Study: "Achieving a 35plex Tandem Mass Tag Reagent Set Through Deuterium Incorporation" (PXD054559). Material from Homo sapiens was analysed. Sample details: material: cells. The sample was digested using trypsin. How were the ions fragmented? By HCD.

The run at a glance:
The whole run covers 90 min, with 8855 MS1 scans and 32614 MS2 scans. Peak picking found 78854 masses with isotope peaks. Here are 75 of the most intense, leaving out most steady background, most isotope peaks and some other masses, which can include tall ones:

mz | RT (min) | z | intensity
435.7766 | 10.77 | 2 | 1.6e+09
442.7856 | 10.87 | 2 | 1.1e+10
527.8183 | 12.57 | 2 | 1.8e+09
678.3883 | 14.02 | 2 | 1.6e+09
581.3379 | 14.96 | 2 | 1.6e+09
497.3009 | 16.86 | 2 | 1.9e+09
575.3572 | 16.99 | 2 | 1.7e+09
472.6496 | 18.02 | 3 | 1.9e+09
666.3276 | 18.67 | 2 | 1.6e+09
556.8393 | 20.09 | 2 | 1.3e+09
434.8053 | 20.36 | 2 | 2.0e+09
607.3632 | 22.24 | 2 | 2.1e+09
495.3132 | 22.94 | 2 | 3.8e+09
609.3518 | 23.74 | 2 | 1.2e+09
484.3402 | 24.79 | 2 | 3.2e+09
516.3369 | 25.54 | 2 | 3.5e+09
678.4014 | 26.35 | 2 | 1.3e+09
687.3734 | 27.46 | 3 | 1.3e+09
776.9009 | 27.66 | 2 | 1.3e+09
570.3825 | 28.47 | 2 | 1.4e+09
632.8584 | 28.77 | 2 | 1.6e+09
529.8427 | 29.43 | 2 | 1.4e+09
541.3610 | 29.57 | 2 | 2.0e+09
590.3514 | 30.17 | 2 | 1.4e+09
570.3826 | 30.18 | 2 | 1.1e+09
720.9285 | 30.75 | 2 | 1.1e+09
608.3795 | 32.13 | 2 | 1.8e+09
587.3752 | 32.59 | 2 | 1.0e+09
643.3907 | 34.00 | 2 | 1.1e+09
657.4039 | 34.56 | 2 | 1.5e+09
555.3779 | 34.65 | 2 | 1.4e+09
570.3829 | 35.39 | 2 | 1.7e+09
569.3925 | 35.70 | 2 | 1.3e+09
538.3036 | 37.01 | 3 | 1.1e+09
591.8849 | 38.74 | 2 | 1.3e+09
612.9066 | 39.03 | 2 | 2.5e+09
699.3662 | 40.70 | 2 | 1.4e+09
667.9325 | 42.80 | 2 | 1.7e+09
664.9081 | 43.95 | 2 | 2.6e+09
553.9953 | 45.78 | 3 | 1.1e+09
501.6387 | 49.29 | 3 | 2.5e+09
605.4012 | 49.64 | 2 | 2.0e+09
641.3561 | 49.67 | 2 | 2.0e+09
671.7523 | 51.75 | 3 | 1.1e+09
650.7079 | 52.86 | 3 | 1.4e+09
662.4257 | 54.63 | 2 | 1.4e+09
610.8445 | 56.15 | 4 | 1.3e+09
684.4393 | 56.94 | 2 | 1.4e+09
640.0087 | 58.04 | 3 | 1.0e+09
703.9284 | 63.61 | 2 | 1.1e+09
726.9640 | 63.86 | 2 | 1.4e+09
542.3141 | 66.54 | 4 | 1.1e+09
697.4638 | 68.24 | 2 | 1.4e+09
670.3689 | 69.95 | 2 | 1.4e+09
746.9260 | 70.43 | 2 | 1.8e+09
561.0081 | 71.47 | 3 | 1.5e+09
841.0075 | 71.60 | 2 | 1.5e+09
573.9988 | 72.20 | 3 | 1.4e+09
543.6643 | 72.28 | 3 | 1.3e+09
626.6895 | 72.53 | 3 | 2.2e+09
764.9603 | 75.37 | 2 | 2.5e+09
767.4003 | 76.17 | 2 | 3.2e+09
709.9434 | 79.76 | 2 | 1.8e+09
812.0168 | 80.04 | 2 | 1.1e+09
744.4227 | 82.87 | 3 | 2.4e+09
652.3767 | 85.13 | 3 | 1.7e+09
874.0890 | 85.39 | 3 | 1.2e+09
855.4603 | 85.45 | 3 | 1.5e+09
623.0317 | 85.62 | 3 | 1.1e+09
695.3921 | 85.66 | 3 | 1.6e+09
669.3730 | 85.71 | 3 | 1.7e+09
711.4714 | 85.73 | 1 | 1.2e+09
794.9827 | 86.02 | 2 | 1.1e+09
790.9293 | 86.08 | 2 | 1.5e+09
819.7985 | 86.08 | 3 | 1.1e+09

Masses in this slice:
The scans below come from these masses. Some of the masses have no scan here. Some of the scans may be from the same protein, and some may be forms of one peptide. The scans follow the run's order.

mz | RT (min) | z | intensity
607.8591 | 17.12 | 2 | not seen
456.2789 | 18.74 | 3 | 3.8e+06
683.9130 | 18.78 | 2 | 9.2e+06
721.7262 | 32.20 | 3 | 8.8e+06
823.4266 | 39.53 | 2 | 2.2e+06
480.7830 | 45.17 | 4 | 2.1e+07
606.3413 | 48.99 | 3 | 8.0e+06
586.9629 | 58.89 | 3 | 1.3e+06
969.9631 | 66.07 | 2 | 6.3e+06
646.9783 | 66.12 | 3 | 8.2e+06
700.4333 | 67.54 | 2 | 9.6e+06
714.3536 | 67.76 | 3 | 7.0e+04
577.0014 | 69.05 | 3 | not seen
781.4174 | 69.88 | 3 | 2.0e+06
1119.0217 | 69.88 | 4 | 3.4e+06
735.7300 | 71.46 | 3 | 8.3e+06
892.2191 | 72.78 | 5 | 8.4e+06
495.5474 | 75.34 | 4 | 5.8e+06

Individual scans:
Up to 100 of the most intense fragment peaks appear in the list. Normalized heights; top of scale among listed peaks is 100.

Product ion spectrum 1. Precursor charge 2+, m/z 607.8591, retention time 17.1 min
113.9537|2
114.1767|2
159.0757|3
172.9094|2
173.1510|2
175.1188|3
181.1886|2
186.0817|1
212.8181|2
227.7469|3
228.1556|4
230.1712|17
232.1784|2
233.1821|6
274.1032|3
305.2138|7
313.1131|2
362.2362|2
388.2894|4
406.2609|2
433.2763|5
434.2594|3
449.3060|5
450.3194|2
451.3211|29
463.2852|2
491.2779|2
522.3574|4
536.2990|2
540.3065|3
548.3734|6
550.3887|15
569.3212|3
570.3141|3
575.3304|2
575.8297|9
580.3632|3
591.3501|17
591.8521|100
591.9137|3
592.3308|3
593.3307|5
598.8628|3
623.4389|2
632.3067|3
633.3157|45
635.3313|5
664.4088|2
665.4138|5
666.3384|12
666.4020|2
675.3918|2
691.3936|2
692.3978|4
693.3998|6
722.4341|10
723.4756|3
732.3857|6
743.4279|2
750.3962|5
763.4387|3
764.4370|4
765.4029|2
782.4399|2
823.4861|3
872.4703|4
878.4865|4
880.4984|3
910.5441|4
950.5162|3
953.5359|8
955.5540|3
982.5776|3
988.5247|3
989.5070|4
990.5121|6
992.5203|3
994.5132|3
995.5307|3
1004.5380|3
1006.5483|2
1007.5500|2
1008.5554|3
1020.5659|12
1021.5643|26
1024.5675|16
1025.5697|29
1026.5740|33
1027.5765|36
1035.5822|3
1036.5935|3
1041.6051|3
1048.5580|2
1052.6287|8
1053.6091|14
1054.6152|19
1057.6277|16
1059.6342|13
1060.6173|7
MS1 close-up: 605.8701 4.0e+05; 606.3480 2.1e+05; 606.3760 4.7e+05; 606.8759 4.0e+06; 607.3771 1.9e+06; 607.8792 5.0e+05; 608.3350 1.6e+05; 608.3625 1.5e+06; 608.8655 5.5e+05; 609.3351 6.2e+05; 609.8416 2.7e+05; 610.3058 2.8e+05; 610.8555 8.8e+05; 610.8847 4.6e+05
Sequence: no reliable match

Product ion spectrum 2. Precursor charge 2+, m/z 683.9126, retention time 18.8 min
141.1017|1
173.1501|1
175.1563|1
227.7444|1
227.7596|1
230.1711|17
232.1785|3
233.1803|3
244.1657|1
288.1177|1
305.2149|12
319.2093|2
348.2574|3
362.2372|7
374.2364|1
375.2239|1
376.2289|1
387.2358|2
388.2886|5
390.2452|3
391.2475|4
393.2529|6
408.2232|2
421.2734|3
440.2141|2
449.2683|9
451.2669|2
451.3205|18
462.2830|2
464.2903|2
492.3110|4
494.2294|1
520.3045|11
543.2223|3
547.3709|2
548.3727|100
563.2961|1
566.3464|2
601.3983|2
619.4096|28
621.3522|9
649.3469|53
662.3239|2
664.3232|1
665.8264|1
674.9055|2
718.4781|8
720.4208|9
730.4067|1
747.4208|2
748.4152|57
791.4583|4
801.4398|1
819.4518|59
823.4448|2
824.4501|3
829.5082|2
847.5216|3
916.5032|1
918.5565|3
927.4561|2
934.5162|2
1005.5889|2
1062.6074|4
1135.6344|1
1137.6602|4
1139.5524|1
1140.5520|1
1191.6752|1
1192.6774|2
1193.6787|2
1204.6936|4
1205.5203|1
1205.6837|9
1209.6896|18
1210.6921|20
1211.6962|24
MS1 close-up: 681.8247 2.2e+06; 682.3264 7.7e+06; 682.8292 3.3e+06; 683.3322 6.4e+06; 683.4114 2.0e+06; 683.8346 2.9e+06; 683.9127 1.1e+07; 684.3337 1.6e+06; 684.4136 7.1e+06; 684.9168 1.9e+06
Sequence: (+304.21)-GSAEVAPK(+304.21) - 0.99
From: MAP7 domain-containing protein 3 (MAP7D3, Q8IWC1)
Ion assignments: 548.3727 (y2); 819.4518 (b6); 748.4152 (b5); 649.3469 (b4); 619.4096 (y3); 451.3205 (y1); 305.2149 (whole tag); 520.3045 (b3); 621.3522 (a4); 449.2683 (b2); 720.4208 (a5); 718.4781 (y4); 362.2372 (b1); 791.4583 (a6); 492.3110 (a3); 847.5216 (y5); 421.2734 (a2); 918.5565 (y6); 1005.5889 (y7); 451.2669 (y6-NH3^2+); 674.9055 (p-H2O^2+); 829.5082 (y5-H2O); 601.3983 (y3-H2O); 801.4398 (b6-H2O); 916.5032 (b7); 730.4067 (b5-H2O); 288.1177 (SAE internal)

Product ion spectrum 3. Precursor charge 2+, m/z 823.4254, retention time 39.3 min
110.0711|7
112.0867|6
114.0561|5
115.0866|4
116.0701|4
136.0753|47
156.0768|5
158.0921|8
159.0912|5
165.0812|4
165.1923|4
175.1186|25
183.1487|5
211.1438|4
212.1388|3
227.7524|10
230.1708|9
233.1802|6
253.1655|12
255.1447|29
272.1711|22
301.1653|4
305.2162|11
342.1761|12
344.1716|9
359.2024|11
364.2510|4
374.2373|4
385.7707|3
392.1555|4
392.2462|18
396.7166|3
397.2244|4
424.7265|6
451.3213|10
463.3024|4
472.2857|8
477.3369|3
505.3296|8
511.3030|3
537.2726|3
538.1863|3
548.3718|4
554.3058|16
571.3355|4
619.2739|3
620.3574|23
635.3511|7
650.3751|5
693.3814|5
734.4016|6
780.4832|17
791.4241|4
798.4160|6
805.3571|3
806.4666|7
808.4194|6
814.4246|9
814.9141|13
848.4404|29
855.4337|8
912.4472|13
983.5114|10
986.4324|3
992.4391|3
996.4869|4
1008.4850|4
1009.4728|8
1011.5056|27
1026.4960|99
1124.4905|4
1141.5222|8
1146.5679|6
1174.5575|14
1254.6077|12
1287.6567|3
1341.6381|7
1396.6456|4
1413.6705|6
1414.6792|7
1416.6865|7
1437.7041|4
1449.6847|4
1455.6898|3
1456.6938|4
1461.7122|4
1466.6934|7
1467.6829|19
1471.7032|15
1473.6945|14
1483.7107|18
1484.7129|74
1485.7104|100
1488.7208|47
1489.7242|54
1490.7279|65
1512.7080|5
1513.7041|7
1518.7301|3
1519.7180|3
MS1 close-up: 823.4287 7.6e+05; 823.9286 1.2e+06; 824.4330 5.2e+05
Sequence: (+304.21)-SLDNGGYYISPR - 0.99
From: Tyrosine-protein kinase Lyn (LYN, P07948)
Ion assignments: 1026.4960 (y9); 136.0753 (immonium Y); 255.1447 (y2-NH3); 848.4404 (b6); 1011.5056 (b7); 175.1186 (y1); 620.3574 (b3); 272.1711 (y2); 392.2462 (b1); 1174.5575 (b8); 912.4472 (y8); 814.9141 (p-NH3^2+); 342.1761 (y3-NH3); 1254.6077 (y11); 359.2024 (y3); 305.2162 (whole tag); 983.5114 (a7); 814.4246 (p-H2O^2+); 472.2857 (y4); 1009.4728 (y9-NH3); 158.0921 (y1-NH3); 1141.5222 (y10); 505.3296 (b2); 855.4337 (y7); 635.3511 (y5); 734.4016 (b4); 798.4160 (y6); 112.0867 (immonium R-NH3); 1146.5679 (a8); 1124.4905 (y10-NH3); 791.4241 (b5); 1008.4850 (y9-H2O); 392.1555 (NGGY internal); 364.2510 (a1); 1287.6567 (b9); 477.3369 (a2)

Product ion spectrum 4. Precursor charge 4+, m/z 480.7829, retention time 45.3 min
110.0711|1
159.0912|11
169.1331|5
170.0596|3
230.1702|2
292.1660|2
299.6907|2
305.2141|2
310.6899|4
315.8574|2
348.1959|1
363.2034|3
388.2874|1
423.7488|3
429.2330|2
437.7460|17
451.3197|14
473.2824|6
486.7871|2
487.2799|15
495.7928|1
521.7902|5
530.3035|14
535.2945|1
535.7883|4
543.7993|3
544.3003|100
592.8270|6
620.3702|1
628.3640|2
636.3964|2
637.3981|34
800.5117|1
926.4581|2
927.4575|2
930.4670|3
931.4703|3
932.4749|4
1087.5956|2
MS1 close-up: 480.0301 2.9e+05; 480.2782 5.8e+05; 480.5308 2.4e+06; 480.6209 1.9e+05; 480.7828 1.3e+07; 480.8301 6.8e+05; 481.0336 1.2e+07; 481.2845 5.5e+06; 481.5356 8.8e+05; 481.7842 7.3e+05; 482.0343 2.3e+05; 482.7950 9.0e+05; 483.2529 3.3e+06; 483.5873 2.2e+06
Sequence: (+304.21)-HRFEVNPVWK(+304.21) - 0.99
From: CTP synthase 1 (CTPS1, P17812)
Ion assignments: 544.3003 (b6^2+); 637.3981 (y2); 437.7460 (b4^2+); 487.2799 (b5^2+); 451.3197 (y1); 159.0912 (immonium W); 592.8270 (b7^2+); 310.6899 (y2-NH3^2+); 535.7883 (b6-NH3^2+); 363.2034 (b6^3+); 429.2330 (b4-NH3^2+); 305.2141 (whole tag); 292.1660 (b4^3+); 1087.5956 (b6); 299.6907 (b2^2+); 620.3702 (y2-NH3); 110.0711 (immonium H); 535.2945 (b6-H2O^2+)

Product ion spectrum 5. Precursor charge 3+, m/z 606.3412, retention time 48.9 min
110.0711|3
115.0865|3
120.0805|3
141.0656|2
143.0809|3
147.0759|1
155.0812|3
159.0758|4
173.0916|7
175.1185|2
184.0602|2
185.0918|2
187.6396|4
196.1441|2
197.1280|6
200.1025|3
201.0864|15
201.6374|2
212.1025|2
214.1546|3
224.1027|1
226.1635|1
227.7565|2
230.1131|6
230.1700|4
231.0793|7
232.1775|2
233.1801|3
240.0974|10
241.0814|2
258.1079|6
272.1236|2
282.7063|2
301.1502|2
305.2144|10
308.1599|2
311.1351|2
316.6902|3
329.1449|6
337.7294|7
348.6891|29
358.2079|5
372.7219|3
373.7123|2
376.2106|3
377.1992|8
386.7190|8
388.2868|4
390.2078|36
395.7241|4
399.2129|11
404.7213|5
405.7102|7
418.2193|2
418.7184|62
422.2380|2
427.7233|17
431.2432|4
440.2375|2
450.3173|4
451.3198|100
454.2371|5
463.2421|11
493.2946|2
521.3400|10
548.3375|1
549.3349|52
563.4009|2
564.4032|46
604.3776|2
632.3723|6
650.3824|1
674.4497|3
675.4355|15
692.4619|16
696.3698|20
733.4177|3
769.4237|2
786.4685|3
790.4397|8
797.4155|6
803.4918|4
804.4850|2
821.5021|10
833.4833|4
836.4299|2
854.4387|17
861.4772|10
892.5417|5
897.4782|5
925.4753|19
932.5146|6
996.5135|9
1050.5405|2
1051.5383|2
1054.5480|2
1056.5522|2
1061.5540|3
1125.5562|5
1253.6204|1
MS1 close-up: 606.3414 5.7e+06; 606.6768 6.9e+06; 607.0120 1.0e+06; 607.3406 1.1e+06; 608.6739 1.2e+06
Sequence: (+304.21)-PFM(+15.99)TGAAEQIK(+304.21) - 0.99
From: Translationally-controlled tumor protein (TPT1, P13693) (or a close relative)
Ion assignments: 451.3198 (y1); 549.3349 (b2); 564.4032 (y2); 696.3698 (b3); 925.4753 (b6); 854.4387 (b5); 692.4619 (y3); 675.4355 (y3-NH3); 201.0864 (AE internal); 821.5021 (y4); 861.4772 (b6-CH4SO); 305.2144 (whole tag); 240.0974 (EQ-H2O internal); 521.3400 (a2); 996.5135 (b7); 790.4397 (b5-CH4SO); 173.0916 (AE-CO internal); 632.3723 (b3-CH4SO); 329.1449 (AEQ internal); 797.4155 (b4); 258.1079 (EQ internal); 932.5146 (b7-CH4SO); 230.1131 (TGA internal); 1125.5562 (b8); 892.5417 (y5); 897.4782 (a6); 803.4918 (y4-H2O); 159.0758 (TG internal); 143.0809 (AA internal); 1061.5540 (b8-CH4SO); 733.4177 (b4-CH4SO); 120.0805 (immonium F); 674.4497 (y3-H2O); 200.1025 (GAA internal); 115.0865 (AA-CO internal); 212.1025 (TGA-H2O internal); 311.1351 (AEQ-H2O internal); 804.4850 (y4-NH3); 836.4299 (b5-H2O); 141.0656 (TG-H2O internal); 301.1502 (TGAA internal); 769.4237 (a4); 272.1236 (AAE internal); 282.7063 (y2^2+); 1253.6204 (b9); 226.1635 (y1^2+)

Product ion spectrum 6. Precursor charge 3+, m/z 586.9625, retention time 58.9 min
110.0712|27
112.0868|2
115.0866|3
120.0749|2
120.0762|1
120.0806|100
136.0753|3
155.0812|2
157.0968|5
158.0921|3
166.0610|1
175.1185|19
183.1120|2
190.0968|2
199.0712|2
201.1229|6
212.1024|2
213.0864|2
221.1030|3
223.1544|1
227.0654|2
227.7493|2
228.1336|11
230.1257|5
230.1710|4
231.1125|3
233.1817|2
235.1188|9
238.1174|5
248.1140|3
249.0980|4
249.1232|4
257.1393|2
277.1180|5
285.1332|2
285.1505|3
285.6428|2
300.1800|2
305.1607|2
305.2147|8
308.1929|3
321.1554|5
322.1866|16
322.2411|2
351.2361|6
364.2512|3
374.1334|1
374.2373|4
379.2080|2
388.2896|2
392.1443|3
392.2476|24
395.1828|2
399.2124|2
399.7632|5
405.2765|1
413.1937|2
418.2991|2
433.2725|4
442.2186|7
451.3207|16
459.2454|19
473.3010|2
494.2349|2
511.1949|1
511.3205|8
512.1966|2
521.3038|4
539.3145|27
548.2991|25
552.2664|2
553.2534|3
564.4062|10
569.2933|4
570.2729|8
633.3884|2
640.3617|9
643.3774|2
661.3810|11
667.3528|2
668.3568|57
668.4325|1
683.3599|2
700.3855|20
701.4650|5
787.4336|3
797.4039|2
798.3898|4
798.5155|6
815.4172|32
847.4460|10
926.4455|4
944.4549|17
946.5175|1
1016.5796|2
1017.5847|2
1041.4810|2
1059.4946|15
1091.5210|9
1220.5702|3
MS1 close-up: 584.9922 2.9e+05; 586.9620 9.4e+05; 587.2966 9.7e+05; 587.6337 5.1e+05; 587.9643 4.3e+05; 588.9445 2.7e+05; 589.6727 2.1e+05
Sequence: (+304.21)-SFEFEDIQHFR - 0.99
From: DENN domain-containing protein 2C (DENND2C, Q68D51)
Ion assignments: 120.0806 (immonium F); 668.3568 (b3); 815.4172 (b4); 110.0712 (immonium H); 539.3145 (b2); 392.2476 (b1); 700.3855 (y5); 175.1185 (y1); 459.2454 (y3); 944.4549 (b5); 322.1866 (y2); 1059.4946 (b6); 640.3617 (a3); 1091.5210 (y8); 305.2147 (whole tag); 511.3205 (a2); 570.2729 (y4-NH3); 442.2186 (y3-NH3); 277.1180 (FE internal); 230.1257 (y3^2+); 249.1232 (FE-CO internal); 926.4455 (b5-H2O); 798.3898 (y6-NH3); 521.3038 (b2-H2O); 569.2933 (y4-H2O); 364.2512 (a1); 158.0921 (y1-NH3); 787.4336 (a4); 1220.5702 (y9); 392.1443 (FED internal); 379.2080 (IQH internal); 285.1332 (HF internal); 305.1607 (y2-NH3); 683.3599 (y5-NH3); 797.4039 (b4-H2O); 112.0868 (immonium R-NH3); 285.6428 (y4-NH3^2+); 257.1393 (HF-CO internal); 494.2349 (DIQH internal); 413.1937 (QHF internal); 1041.4810 (b6-H2O); 374.1334 (FED-H2O internal)

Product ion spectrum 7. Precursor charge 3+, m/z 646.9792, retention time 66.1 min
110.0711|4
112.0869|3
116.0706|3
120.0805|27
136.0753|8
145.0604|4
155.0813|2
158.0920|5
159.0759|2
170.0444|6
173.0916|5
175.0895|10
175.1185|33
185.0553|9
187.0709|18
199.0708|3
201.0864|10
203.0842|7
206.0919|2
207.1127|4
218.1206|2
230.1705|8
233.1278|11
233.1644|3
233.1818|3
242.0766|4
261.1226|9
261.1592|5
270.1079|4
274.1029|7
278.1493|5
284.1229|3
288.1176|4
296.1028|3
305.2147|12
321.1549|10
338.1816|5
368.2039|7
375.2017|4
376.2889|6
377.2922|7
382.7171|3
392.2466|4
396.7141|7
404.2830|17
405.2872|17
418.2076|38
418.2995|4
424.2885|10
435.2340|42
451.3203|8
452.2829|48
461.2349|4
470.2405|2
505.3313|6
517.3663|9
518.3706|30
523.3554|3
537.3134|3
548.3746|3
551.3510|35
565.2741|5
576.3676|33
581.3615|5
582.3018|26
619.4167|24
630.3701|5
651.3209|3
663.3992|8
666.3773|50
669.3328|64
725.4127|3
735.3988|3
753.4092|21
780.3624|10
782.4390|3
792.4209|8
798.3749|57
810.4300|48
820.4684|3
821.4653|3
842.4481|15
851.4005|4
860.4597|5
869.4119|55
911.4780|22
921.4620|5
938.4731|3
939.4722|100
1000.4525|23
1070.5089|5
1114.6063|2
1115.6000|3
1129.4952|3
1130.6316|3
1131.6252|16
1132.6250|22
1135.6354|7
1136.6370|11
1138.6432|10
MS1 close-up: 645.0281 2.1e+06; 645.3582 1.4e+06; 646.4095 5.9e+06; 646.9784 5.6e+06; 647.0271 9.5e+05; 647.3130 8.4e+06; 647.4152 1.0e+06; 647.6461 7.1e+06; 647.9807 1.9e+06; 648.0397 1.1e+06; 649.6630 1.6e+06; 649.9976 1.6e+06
Sequence: (+304.21)-FVDSGEMAESFPYR - 0.99
From: Histone acetyltransferase p300 (EP300, Q09472)
Ion assignments: 939.4722 (b6); 669.3328 (y5); 798.3749 (y6); 869.4119 (y7); 666.3773 (b3); 810.4300 (b5); 452.2829 (b1); 435.2340 (y3); 418.2076 (y3-NH3); 551.3510 (b2); 175.1185 (y1); 120.0805 (immonium F); 582.3018 (y4); 1000.4525 (y8); 911.4780 (a6); 753.4092 (b4); 187.0709 (GE internal); 305.2147 (whole tag); 233.1278 (PY-CO internal); 201.0864 (AE internal); 175.0895 (MA-CO internal); 321.1549 (y2-NH3); 780.3624 (y6-H2O); 424.2885 (a1); 261.1226 (PY internal); 136.0753 (immonium Y); 792.4209 (b5-H2O); 274.1029 (SGE internal); 203.0842 (MA internal); 1070.5089 (b7); 158.0920 (y1-NH3); 173.0916 (AE-CO internal); 565.2741 (y4-NH3); 921.4620 (b6-H2O); 338.1816 (y2); 270.1079 (AES-H2O internal); 288.1176 (AES internal); 851.4005 (y7-H2O); 145.0604 (SG internal); 112.0869 (immonium R-NH3); 735.3988 (b4-H2O); 523.3554 (a2); 782.4390 (a5); 1129.4952 (y9); 651.3209 (y5-H2O); 725.4127 (a4); 159.0759 (GE-CO internal); 218.1206 (y3^2+)

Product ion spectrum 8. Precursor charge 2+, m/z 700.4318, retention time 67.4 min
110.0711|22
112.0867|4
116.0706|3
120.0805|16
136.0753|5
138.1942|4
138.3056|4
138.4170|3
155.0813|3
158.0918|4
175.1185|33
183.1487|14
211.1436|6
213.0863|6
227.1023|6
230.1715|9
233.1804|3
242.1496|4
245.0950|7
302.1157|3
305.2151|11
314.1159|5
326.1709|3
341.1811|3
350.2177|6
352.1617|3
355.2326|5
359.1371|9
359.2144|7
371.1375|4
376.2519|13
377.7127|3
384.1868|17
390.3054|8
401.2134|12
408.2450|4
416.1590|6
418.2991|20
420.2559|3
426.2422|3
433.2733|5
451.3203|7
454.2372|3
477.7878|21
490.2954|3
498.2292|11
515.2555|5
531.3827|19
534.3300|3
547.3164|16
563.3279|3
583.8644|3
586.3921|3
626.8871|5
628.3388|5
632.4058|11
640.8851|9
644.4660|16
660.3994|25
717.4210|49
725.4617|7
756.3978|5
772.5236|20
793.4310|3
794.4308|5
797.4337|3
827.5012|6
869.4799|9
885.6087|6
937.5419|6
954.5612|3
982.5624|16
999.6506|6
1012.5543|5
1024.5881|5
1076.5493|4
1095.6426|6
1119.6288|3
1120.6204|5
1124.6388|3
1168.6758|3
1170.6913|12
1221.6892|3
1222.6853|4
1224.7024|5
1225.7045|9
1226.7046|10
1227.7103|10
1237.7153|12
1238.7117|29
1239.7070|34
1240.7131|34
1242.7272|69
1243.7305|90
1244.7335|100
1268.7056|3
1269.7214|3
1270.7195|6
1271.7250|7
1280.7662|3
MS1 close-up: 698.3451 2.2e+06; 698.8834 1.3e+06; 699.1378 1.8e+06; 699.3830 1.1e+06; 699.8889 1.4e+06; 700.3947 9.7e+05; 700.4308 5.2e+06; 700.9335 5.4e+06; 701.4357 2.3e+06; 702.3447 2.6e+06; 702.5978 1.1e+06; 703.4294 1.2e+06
Sequence: (+304.21)-LLLQINPER - 0.99
From: Huntingtin (HTT, P42858)
Ion assignments: 175.1185 (y1); 772.5236 (b4); 418.2991 (b1); 531.3827 (b2); 384.1868 (y3-NH3); 982.5624 (y8); 644.4660 (b3); 401.2134 (y3); 305.2151 (whole tag); 498.2292 (y4-NH3); 869.4799 (y7); 390.3054 (a1); 999.6506 (b6); 885.6087 (b5); 515.2555 (y4); 628.3388 (y5); 756.3978 (y6); 112.0867 (immonium R-NH3); 158.0918 (y1-NH3); 426.2422 (y7-H2O^2+)

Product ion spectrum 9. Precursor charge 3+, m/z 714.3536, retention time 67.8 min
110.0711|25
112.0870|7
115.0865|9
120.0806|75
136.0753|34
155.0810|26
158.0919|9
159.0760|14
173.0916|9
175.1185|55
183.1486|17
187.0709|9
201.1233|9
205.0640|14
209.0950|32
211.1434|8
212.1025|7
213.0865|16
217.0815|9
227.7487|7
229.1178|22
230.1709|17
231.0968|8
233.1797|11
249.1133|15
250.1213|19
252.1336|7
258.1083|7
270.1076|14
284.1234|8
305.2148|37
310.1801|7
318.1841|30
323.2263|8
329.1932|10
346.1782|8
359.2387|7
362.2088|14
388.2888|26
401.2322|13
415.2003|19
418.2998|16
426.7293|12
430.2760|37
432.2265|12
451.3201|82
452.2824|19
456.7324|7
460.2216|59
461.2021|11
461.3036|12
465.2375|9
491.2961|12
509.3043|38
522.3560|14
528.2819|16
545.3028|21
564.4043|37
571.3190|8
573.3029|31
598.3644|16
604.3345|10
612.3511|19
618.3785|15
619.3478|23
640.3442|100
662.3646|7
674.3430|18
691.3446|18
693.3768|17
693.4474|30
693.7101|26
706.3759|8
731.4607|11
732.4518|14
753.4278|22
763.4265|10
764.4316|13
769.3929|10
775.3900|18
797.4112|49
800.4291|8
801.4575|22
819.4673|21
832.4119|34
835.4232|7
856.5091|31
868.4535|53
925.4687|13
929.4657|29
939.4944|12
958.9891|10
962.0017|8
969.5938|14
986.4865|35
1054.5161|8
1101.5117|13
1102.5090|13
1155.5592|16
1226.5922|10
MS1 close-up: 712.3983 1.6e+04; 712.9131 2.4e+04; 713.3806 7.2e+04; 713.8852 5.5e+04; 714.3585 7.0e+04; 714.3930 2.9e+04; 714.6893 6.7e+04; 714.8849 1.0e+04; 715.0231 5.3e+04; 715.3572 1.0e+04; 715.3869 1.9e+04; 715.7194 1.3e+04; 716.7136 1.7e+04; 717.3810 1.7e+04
Sequence: (+304.21)-FGMLDATDGPGTEDAALR - 0.99
From: Myosin phosphatase Rho-interacting protein (MPRIP, Q6WCQ1)
Ion assignments: 640.3442 (b3); 120.0806 (immonium F); 175.1185 (y1); 868.4535 (b5); 509.3043 (b2); 430.2760 (y4); 305.2148 (whole tag); 986.4865 (y10); 832.4119 (y8); 929.4657 (y9); 753.4278 (b4); 545.3028 (y5); 452.2824 (b1); 612.3511 (a3); 674.3430 (y6); 775.3900 (y7); 528.2819 (y5-NH3); 1155.5592 (b8); 270.1076 (DGP internal); 1102.5090 (y11 isotope); 1101.5117 (y11); 491.2961 (b2-H2O); 939.4944 (b6); 465.2375 (y9^2+); 158.0919 (y1-NH3); 212.1025 (GPG internal); 112.0870 (immonium R-NH3); 359.2387 (y3); 258.1083 (DAA internal)

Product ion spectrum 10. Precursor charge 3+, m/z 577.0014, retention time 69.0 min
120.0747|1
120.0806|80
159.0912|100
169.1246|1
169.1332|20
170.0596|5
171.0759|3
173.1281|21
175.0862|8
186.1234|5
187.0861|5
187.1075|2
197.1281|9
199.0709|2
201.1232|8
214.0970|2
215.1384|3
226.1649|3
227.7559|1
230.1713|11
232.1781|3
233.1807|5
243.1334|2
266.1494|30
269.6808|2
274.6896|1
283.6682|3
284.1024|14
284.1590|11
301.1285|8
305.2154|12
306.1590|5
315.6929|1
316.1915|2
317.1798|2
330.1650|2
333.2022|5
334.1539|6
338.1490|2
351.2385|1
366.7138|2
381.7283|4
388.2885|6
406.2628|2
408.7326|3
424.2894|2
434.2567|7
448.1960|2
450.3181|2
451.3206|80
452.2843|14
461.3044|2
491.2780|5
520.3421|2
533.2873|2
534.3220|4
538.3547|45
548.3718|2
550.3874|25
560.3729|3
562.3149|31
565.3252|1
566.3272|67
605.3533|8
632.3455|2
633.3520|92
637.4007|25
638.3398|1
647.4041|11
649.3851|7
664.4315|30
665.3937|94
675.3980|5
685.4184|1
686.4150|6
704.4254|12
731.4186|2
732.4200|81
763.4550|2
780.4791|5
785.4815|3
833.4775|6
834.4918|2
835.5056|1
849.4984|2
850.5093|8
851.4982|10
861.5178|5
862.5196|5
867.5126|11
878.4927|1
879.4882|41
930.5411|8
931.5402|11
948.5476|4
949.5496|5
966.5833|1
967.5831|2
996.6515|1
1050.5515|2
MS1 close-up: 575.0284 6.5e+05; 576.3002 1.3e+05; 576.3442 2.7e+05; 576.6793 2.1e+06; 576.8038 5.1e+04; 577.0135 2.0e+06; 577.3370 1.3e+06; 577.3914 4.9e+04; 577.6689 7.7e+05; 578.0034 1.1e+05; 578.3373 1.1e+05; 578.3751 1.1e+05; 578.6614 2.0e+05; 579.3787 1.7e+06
Sequence: (+304.21)-EGAAVFWNVK(+304.21) - 0.99
From: Required for meiotic nuclear division protein 1 homolog (RMND1, Q9NWS8)
Ion assignments: 159.0912 (immonium W); 633.3520 (b4); 732.4200 (b5); 120.0806 (immonium F); 451.3206 (y1); 879.4882 (b6); 562.3149 (b3); 664.4315 (y3); 550.3874 (y2); 704.4254 (a5); 305.2154 (whole tag); 647.4041 (y3-NH3); 851.4982 (a6); 850.5093 (y4); 605.3533 (a4); 301.1285 (WN internal); 434.2567 (b1); 833.4775 (y4-NH3); 334.1539 (FW internal); 491.2780 (b2); 306.1590 (FW-CO internal); 534.3220 (a3); 226.1649 (y1^2+); 448.1960 (FWN internal); 406.2628 (a1)
Likely co-fragmented peptide: (+304.21)-FNVPVSLESK(+304.21) (3+, m/z 576.68): 538.3547 (y2); 566.3272 (b2); 665.3937 (b3); 780.4791 (y4); 861.5178 (b5); 867.5126 (y5); 948.5476 (b6); 966.5833 (y6)

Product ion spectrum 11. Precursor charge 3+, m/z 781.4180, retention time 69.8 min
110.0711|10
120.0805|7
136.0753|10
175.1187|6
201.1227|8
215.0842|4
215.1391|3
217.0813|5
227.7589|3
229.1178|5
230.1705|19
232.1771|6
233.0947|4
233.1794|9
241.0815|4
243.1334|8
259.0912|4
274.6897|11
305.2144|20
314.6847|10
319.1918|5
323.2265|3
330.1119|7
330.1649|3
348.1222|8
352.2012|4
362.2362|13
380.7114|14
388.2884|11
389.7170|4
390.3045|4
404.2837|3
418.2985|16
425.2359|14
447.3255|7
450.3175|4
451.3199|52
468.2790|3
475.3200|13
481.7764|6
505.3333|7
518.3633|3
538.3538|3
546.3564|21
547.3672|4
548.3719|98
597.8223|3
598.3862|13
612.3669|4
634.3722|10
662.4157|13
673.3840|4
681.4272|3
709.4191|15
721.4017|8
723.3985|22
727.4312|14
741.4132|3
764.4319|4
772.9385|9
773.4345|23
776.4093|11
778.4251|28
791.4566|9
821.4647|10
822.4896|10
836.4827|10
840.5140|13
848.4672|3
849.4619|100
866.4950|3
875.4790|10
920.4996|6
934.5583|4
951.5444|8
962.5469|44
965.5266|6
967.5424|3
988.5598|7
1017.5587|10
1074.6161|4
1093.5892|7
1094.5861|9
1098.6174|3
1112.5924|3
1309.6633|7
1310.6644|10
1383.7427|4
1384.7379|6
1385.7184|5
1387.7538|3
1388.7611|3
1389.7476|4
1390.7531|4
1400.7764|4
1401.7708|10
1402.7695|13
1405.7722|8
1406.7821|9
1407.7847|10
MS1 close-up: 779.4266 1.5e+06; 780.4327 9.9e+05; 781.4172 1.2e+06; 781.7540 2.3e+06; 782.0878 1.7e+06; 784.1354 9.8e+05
Sequence: (+304.21)-LSESGAIMTDLEENPK(+304.21) - 0.99
From: Phosducin-like protein 3 (PDCL3, Q9H2J4)
Ion assignments: 849.4619 (b6); 548.3719 (y2); 451.3199 (y1); 962.5469 (b7); 778.4251 (b5); 305.2144 (whole tag); 418.2985 (b1); 662.4157 (y3); 274.6897 (y2^2+); 634.3722 (b3); 821.4647 (a6); 1310.6644 (b10 isotope); 1094.5861 (b8 isotope); 791.4566 (y4); 721.4017 (b4); 348.1222 (MTD internal); 243.1334 (LE internal); 201.1227 (DL-CO internal); 330.1119 (MTD-H2O internal); 1093.5892 (b8); 505.3333 (b2); 1309.6633 (b10); 920.4996 (y5); 217.0813 (SE internal); 229.1178 (DL internal); 934.5583 (a7); 241.0815 (EE-H2O internal); 259.0912 (EE internal); 233.0947 (MT internal); 215.0842 (MT-H2O internal); 390.3045 (a1); 330.1649 (TDL internal); 215.1391 (LE-CO internal)

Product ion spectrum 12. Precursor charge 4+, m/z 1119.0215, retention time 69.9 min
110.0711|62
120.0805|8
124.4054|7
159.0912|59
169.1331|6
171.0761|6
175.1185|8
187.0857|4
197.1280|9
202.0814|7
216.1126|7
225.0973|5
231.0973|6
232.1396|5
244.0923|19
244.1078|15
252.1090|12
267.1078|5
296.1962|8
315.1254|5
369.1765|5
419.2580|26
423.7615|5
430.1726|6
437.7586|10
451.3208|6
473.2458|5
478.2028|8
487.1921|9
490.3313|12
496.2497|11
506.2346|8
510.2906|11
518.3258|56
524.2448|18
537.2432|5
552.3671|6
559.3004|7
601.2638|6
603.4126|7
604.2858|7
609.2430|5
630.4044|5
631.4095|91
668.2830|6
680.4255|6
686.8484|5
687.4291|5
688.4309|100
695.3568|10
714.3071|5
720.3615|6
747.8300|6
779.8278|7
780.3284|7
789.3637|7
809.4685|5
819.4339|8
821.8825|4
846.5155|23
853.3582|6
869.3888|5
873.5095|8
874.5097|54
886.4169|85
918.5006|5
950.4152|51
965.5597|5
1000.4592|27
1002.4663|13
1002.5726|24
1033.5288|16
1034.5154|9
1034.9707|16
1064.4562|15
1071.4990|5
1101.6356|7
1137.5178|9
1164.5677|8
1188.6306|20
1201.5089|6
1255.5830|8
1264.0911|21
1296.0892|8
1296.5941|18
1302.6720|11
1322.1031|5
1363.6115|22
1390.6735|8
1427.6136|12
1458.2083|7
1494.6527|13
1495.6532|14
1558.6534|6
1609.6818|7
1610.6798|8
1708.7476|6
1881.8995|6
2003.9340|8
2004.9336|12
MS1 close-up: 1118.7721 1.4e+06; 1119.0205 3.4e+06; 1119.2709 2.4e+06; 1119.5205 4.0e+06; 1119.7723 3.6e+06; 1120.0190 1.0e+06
Sequence: (+304.21)-NVLGWQDANSTEFDPTTSHPVVVDMPEHNPGQMGGTM(+15.99)R selected as M+1 - 0.85; none of these - 0.15
From: CTP synthase 1 (CTPS1, P17812)
Ion assignments: 688.4309 (b4); 631.4095 (b3); 886.4169 (y9-CH4SO); 110.0711 (immonium H); 159.0912 (immonium W); 518.3258 (b2); 874.5097 (b5); 950.4152 (y9); 1000.4592 (y10-CH4SO); 419.2580 (b1); 1002.5726 (b6); 846.5155 (a5); 1363.6115 (y13-CH4SO); 1264.0911 (y24-CH4SO^2+); 1188.6306 (b8); 244.0923 (QD internal); 524.2448 (PTTSH internal); 1296.5941 (y24^2+ isotope); 244.1078 (GW internal); 1064.4562 (y10); 1495.6532 (y14-CH4SO isotope); 1494.6527 (y14-CH4SO); 490.3313 (a2); 1427.6136 (y13); 252.1090 (HN internal); 2004.9336 (y19-CH4SO isotope); 510.2906 (PVVVD internal); 1302.6720 (b9); 1137.5178 (y21-H2O^2+); 487.1921 (GWQD internal); 197.1280 (PV internal); 175.1185 (y1); 296.1962 (PVV internal); 1296.0892 (y24^2+); 2003.9340 (y19-CH4SO); 478.2028 (PEHN internal); 1610.6798 (y15-CH4SO isotope); 120.0805 (immonium F); 780.3284 (y14^2+ isotope); 604.2858 (y6-CH4SO); 202.0814 (NS internal); 1609.6818 (y15-CH4SO); 789.3637 (y8-CH4SO); 603.4126 (a3); 216.1126 (GW-CO internal); 779.8278 (y14^2+); 1881.8995 (b14); 231.0973 (TE internal); 668.2830 (y6); 430.1726 (WQD internal); 601.2638 (y11^2+); 1558.6534 (y14); 747.8300 (y14-CH4SO^2+); 1708.7476 (y16-CH4SO); 169.1331 (PV-CO internal); 1201.5089 (y11); 853.3582 (y8); 473.2458 (y5-CH4SO); 714.3071 (y13^2+); 537.2432 (y5); 225.0973 (SH internal); 267.1078 (EH internal)

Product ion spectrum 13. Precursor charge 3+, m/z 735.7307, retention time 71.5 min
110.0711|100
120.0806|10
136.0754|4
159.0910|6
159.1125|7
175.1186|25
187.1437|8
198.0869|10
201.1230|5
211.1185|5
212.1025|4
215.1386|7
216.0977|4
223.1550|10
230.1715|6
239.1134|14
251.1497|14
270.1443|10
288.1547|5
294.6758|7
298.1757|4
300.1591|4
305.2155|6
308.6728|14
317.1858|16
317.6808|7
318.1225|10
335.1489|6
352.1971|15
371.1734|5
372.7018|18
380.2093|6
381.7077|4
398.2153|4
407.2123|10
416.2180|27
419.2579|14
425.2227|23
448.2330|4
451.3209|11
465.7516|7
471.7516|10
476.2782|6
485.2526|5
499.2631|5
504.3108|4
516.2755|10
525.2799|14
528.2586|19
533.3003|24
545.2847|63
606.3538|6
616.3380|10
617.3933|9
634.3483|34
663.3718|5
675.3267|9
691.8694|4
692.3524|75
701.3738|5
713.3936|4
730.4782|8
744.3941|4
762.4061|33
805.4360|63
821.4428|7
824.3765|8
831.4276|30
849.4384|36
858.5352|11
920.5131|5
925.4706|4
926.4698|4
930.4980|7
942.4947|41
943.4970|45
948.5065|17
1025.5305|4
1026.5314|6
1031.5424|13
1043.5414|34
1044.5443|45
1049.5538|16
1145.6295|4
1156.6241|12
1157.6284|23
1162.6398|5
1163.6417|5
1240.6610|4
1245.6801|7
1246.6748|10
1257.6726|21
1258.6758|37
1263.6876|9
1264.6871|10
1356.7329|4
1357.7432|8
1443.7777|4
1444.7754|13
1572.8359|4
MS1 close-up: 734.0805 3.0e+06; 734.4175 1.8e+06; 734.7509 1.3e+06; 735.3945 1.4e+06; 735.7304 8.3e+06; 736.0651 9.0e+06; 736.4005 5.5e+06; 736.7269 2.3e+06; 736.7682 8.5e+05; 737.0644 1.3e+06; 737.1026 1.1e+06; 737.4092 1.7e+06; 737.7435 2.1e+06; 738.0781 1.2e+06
Sequence: (+304.21)-NGGTQSVTLTHLFPLC(+57.02)R - 0.99
From: Helicase MOV-10 (MOV10, Q9HCE1)
Ion assignments: 110.0711 (immonium H); 692.3524 (y5); 805.4360 (y6); 545.2847 (y4); 943.4970 (y7 isotope); 942.4947 (y7); 849.4384 (b6); 1043.5414 (y8); 634.3483 (b4); 762.4061 (b5); 831.4276 (b6-H2O); 175.1186 (y1); 533.3003 (b3); 1257.6726 (y10); 528.2586 (y4-NH3); 948.5065 (b7); 1049.5538 (b8); 352.1971 (LTH internal); 239.1134 (TH internal); 251.1497 (HL internal); 419.2579 (b1); 1031.5424 (b8-H2O); 1156.6241 (y9); 120.0806 (immonium F); 516.2755 (b3-NH3); 1246.6748 (b10-H2O isotope); 1264.6871 (b10 isotope); 270.1443 (SVT-H2O internal); 223.1550 (HL-CO internal); 318.1225 (y2-NH3); 616.3380 (b4-H2O); 198.0869 (QS-H2O internal); 471.7516 (y7^2+); 1263.6876 (b10); 675.3267 (y5-NH3); 187.1437 (TL-CO internal); 930.4980 (b7-H2O); 215.1386 (TL internal); 1245.6801 (b10-H2O); 821.4428 (a6); 476.2782 (b2); 606.3538 (a4); 305.2155 (whole tag); 335.1489 (y2); 1163.6417 (b9 isotope); 201.1230 (VT internal); 211.1185 (TH-CO internal); 288.1547 (SVT internal); 920.5131 (a7); 499.2631 (THLF internal); 371.1734 (PLC(+57.02) internal); 1162.6398 (b9); 1025.5305 (y8-H2O); 1443.7777 (y12); 1356.7329 (y11); 744.3941 (b5-H2O); 398.2153 (HLF internal); 448.2330 (y3); 691.8694 (b11-H2O^2+); 926.4698 (y7-NH3 isotope); 713.3936 (y12-H2O^2+); 925.4706 (y7-NH3); 216.0977 (QS internal); 1240.6610 (y10-NH3)

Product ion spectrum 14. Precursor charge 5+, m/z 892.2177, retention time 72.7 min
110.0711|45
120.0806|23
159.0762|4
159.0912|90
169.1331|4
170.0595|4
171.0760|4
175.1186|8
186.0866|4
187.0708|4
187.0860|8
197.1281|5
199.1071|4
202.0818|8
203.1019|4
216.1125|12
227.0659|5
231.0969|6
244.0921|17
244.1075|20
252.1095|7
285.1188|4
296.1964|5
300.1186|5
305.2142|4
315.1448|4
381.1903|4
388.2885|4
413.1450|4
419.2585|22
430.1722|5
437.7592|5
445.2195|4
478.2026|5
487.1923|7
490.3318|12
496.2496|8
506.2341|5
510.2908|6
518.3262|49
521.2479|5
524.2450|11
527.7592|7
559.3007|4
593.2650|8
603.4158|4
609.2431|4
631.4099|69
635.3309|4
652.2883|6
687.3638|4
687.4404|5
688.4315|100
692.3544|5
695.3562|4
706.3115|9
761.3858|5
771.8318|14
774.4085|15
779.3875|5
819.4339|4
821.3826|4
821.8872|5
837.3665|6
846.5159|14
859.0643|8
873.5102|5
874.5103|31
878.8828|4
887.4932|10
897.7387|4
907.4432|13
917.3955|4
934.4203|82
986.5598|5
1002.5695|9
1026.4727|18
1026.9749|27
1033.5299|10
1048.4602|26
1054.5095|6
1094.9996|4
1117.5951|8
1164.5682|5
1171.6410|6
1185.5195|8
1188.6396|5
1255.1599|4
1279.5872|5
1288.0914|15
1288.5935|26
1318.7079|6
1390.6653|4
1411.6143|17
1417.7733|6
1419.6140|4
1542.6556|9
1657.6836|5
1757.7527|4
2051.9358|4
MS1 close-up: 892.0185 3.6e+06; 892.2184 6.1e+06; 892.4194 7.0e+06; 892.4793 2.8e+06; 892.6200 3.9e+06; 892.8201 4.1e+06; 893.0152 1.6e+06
Sequence: (+304.21)-NVLGWQDANSTEFDPTTSHPVVVDMPEHNPGQMGGTMR selected as M+1 - 0.75; (+304.21)-NVLGWQDAN(+0.98)STEFDPTTSHPVVVDMPEHNPGQMGGTMR - 0.25
The extra dalton could be deamidation or an isotope peak.
From: CTP synthase 1 (CTPS1, P17812)
Ion assignments (first sequence): 688.4315 (b4); 159.0912 (immonium W); 934.4203 (y9); 631.4099 (b3); 518.3262 (b2); 110.0711 (immonium H); 874.5103 (b5); 1026.9749 (y19^2+ isotope); 1288.5935 (y24^2+ isotope); 1048.4602 (y10); 120.0806 (immonium F); 419.2585 (b1); 244.1075 (GW internal); 1026.4727 (y19^2+); 244.0921 (QD internal); 1411.6143 (y13); 1288.0914 (y24^2+); 771.8318 (y14^2+); 846.5159 (a5); 490.3318 (a2); 216.1125 (GW-CO internal); 524.2450 (PTTSH internal); 1542.6556 (y14); 706.3115 (y13^2+); 1002.5695 (b6); 1117.5951 (b7); 1185.5195 (y11); 859.0643 (y24^3+); 593.2650 (y11^2+); 175.1186 (y1); 202.0818 (NS internal); 252.1095 (HN internal); 487.1923 (GWQD internal); 231.0969 (TE internal); 652.2883 (y6); 510.2908 (PVVVD internal); 837.3665 (y8); 197.1281 (PV internal); 430.1722 (WQD internal); 296.1964 (PVV internal); 1657.6836 (y15); 1279.5872 (y24-NH3^2+); 478.2026 (PEHN internal); 521.2479 (y5); 1188.6396 (b8); 1094.9996 (y20^2+); 2051.9358 (y19); 603.4158 (a3); 186.0866 (AN internal); 169.1331 (PV-CO internal); 187.0708 (DA internal); 199.1071 (PT internal); 203.1019 (TT internal); 878.8828 (y16^2+); 305.2142 (whole tag); 917.3955 (y9-NH3); 159.0762 (GT internal); 315.1448 (WQ internal)

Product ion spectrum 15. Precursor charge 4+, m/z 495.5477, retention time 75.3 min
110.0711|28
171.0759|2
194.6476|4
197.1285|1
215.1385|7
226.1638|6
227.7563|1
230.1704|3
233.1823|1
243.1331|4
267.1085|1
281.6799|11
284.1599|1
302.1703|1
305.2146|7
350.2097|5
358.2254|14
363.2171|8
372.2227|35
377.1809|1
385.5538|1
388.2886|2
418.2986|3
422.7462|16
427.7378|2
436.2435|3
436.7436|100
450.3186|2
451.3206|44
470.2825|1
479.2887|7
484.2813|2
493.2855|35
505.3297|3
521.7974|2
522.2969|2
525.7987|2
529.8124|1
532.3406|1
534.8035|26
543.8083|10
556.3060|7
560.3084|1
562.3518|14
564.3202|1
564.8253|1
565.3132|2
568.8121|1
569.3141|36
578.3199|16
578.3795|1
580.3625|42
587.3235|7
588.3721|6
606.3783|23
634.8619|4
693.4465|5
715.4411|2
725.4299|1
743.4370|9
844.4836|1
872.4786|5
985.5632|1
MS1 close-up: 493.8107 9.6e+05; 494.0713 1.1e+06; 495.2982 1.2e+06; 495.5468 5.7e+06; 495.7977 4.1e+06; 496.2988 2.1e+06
Sequence: (+304.21)-LSTHELTSLLEK(+304.21) - 0.99
From: Myosin phosphatase Rho-interacting protein (MPRIP, Q6WCQ1)
Ion assignments: 436.7436 (b5^2+); 451.3206 (y1); 580.3625 (y2); 493.2855 (b6^2+); 372.2227 (b4^2+); 110.0711 (immonium H); 534.8035 (b7-H2O^2+); 606.3783 (b3); 578.3199 (b8-H2O^2+); 562.3518 (y2-H2O); 281.6799 (y2-H2O^2+); 543.8083 (b7^2+); 743.4370 (b4); 363.2171 (b4-H2O^2+); 305.2146 (whole tag); 587.3235 (b8^2+); 215.1385 (LT internal); 226.1638 (y1^2+); 588.3721 (b3-H2O); 693.4465 (y3); 872.4786 (b5); 243.1331 (EL internal); 634.8619 (b9-H2O^2+); 505.3297 (b2); 418.2986 (b1); 715.4411 (a4); 484.2813 (b6-H2O^2+); 427.7378 (b5-H2O^2+); 578.3795 (a3); 267.1085 (HE internal); 844.4836 (a5); 284.1599 (LTS-H2O internal); 725.4299 (b4-H2O); 302.1703 (LTS internal); 985.5632 (b6); 197.1285 (LT-H2O internal)

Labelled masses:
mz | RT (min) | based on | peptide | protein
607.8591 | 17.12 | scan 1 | unlabelled | -
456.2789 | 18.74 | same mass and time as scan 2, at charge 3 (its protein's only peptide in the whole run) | (+304.21)-GSAEVAPK(+304.21) | MAP7D3 (rests on one peptide)
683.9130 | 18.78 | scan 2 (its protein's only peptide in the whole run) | (+304.21)-GSAEVAPK(+304.21) | MAP7D3 (rests on one peptide)
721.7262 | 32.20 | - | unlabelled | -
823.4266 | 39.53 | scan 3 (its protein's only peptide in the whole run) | (+304.21)-SLDNGGYYISPR | LYN (rests on one peptide)
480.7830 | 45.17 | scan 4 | (+304.21)-HRFEVNPVWK(+304.21) | CTPS1
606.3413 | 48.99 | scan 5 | (+304.21)-PFM(+15.99)TGAAEQIK(+304.21) | TPT1 (or a close relative)
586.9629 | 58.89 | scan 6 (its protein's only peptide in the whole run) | (+304.21)-SFEFEDIQHFR | DENND2C (rests on one peptide)
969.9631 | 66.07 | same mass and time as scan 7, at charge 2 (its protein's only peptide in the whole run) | (+304.21)-FVDSGEMAESFPYR | EP300 (rests on one peptide)
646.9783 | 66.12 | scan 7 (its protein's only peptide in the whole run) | (+304.21)-FVDSGEMAESFPYR | EP300 (rests on one peptide)
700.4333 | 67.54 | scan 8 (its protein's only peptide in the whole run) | (+304.21)-LLLQINPER | HTT (rests on one peptide)
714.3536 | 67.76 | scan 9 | (+304.21)-FGMLDATDGPGTEDAALR | MPRIP
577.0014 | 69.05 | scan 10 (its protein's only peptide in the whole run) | (+304.21)-EGAAVFWNVK(+304.21) | RMND1 (rests on one peptide)
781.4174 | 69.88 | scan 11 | (+304.21)-LSESGAIMTDLEENPK(+304.21) | PDCL3
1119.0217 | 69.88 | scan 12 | (+304.21)-NVLGWQDANSTEFDPTTSHPVVVDMPEHNPGQMGGTM(+15.99)R selected as M+1 | CTPS1
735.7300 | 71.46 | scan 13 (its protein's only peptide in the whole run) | (+304.21)-NGGTQSVTLTHLFPLC(+57.02)R | MOV10 (rests on one peptide)
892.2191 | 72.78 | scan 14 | (+304.21)-NVLGWQDANSTEFDPTTSHPVVVDMPEHNPGQMGGTMR selected as M+1 (uncertain) | CTPS1
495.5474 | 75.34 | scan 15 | (+304.21)-LSTHELTSLLEK(+304.21) | MPRIP

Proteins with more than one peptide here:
- Scans 4, 12 and 14: 2 peptides of CTP synthase 1 (CTPS1, P17812). These scans cover residues 412-449 and 480-489 of its 591 residues.
- Scans 9 and 15: 2 peptides of Myosin phosphatase Rho-interacting protein (MPRIP, Q6WCQ1). These scans cover residues 596-613 and 670-681 of its 1025 residues.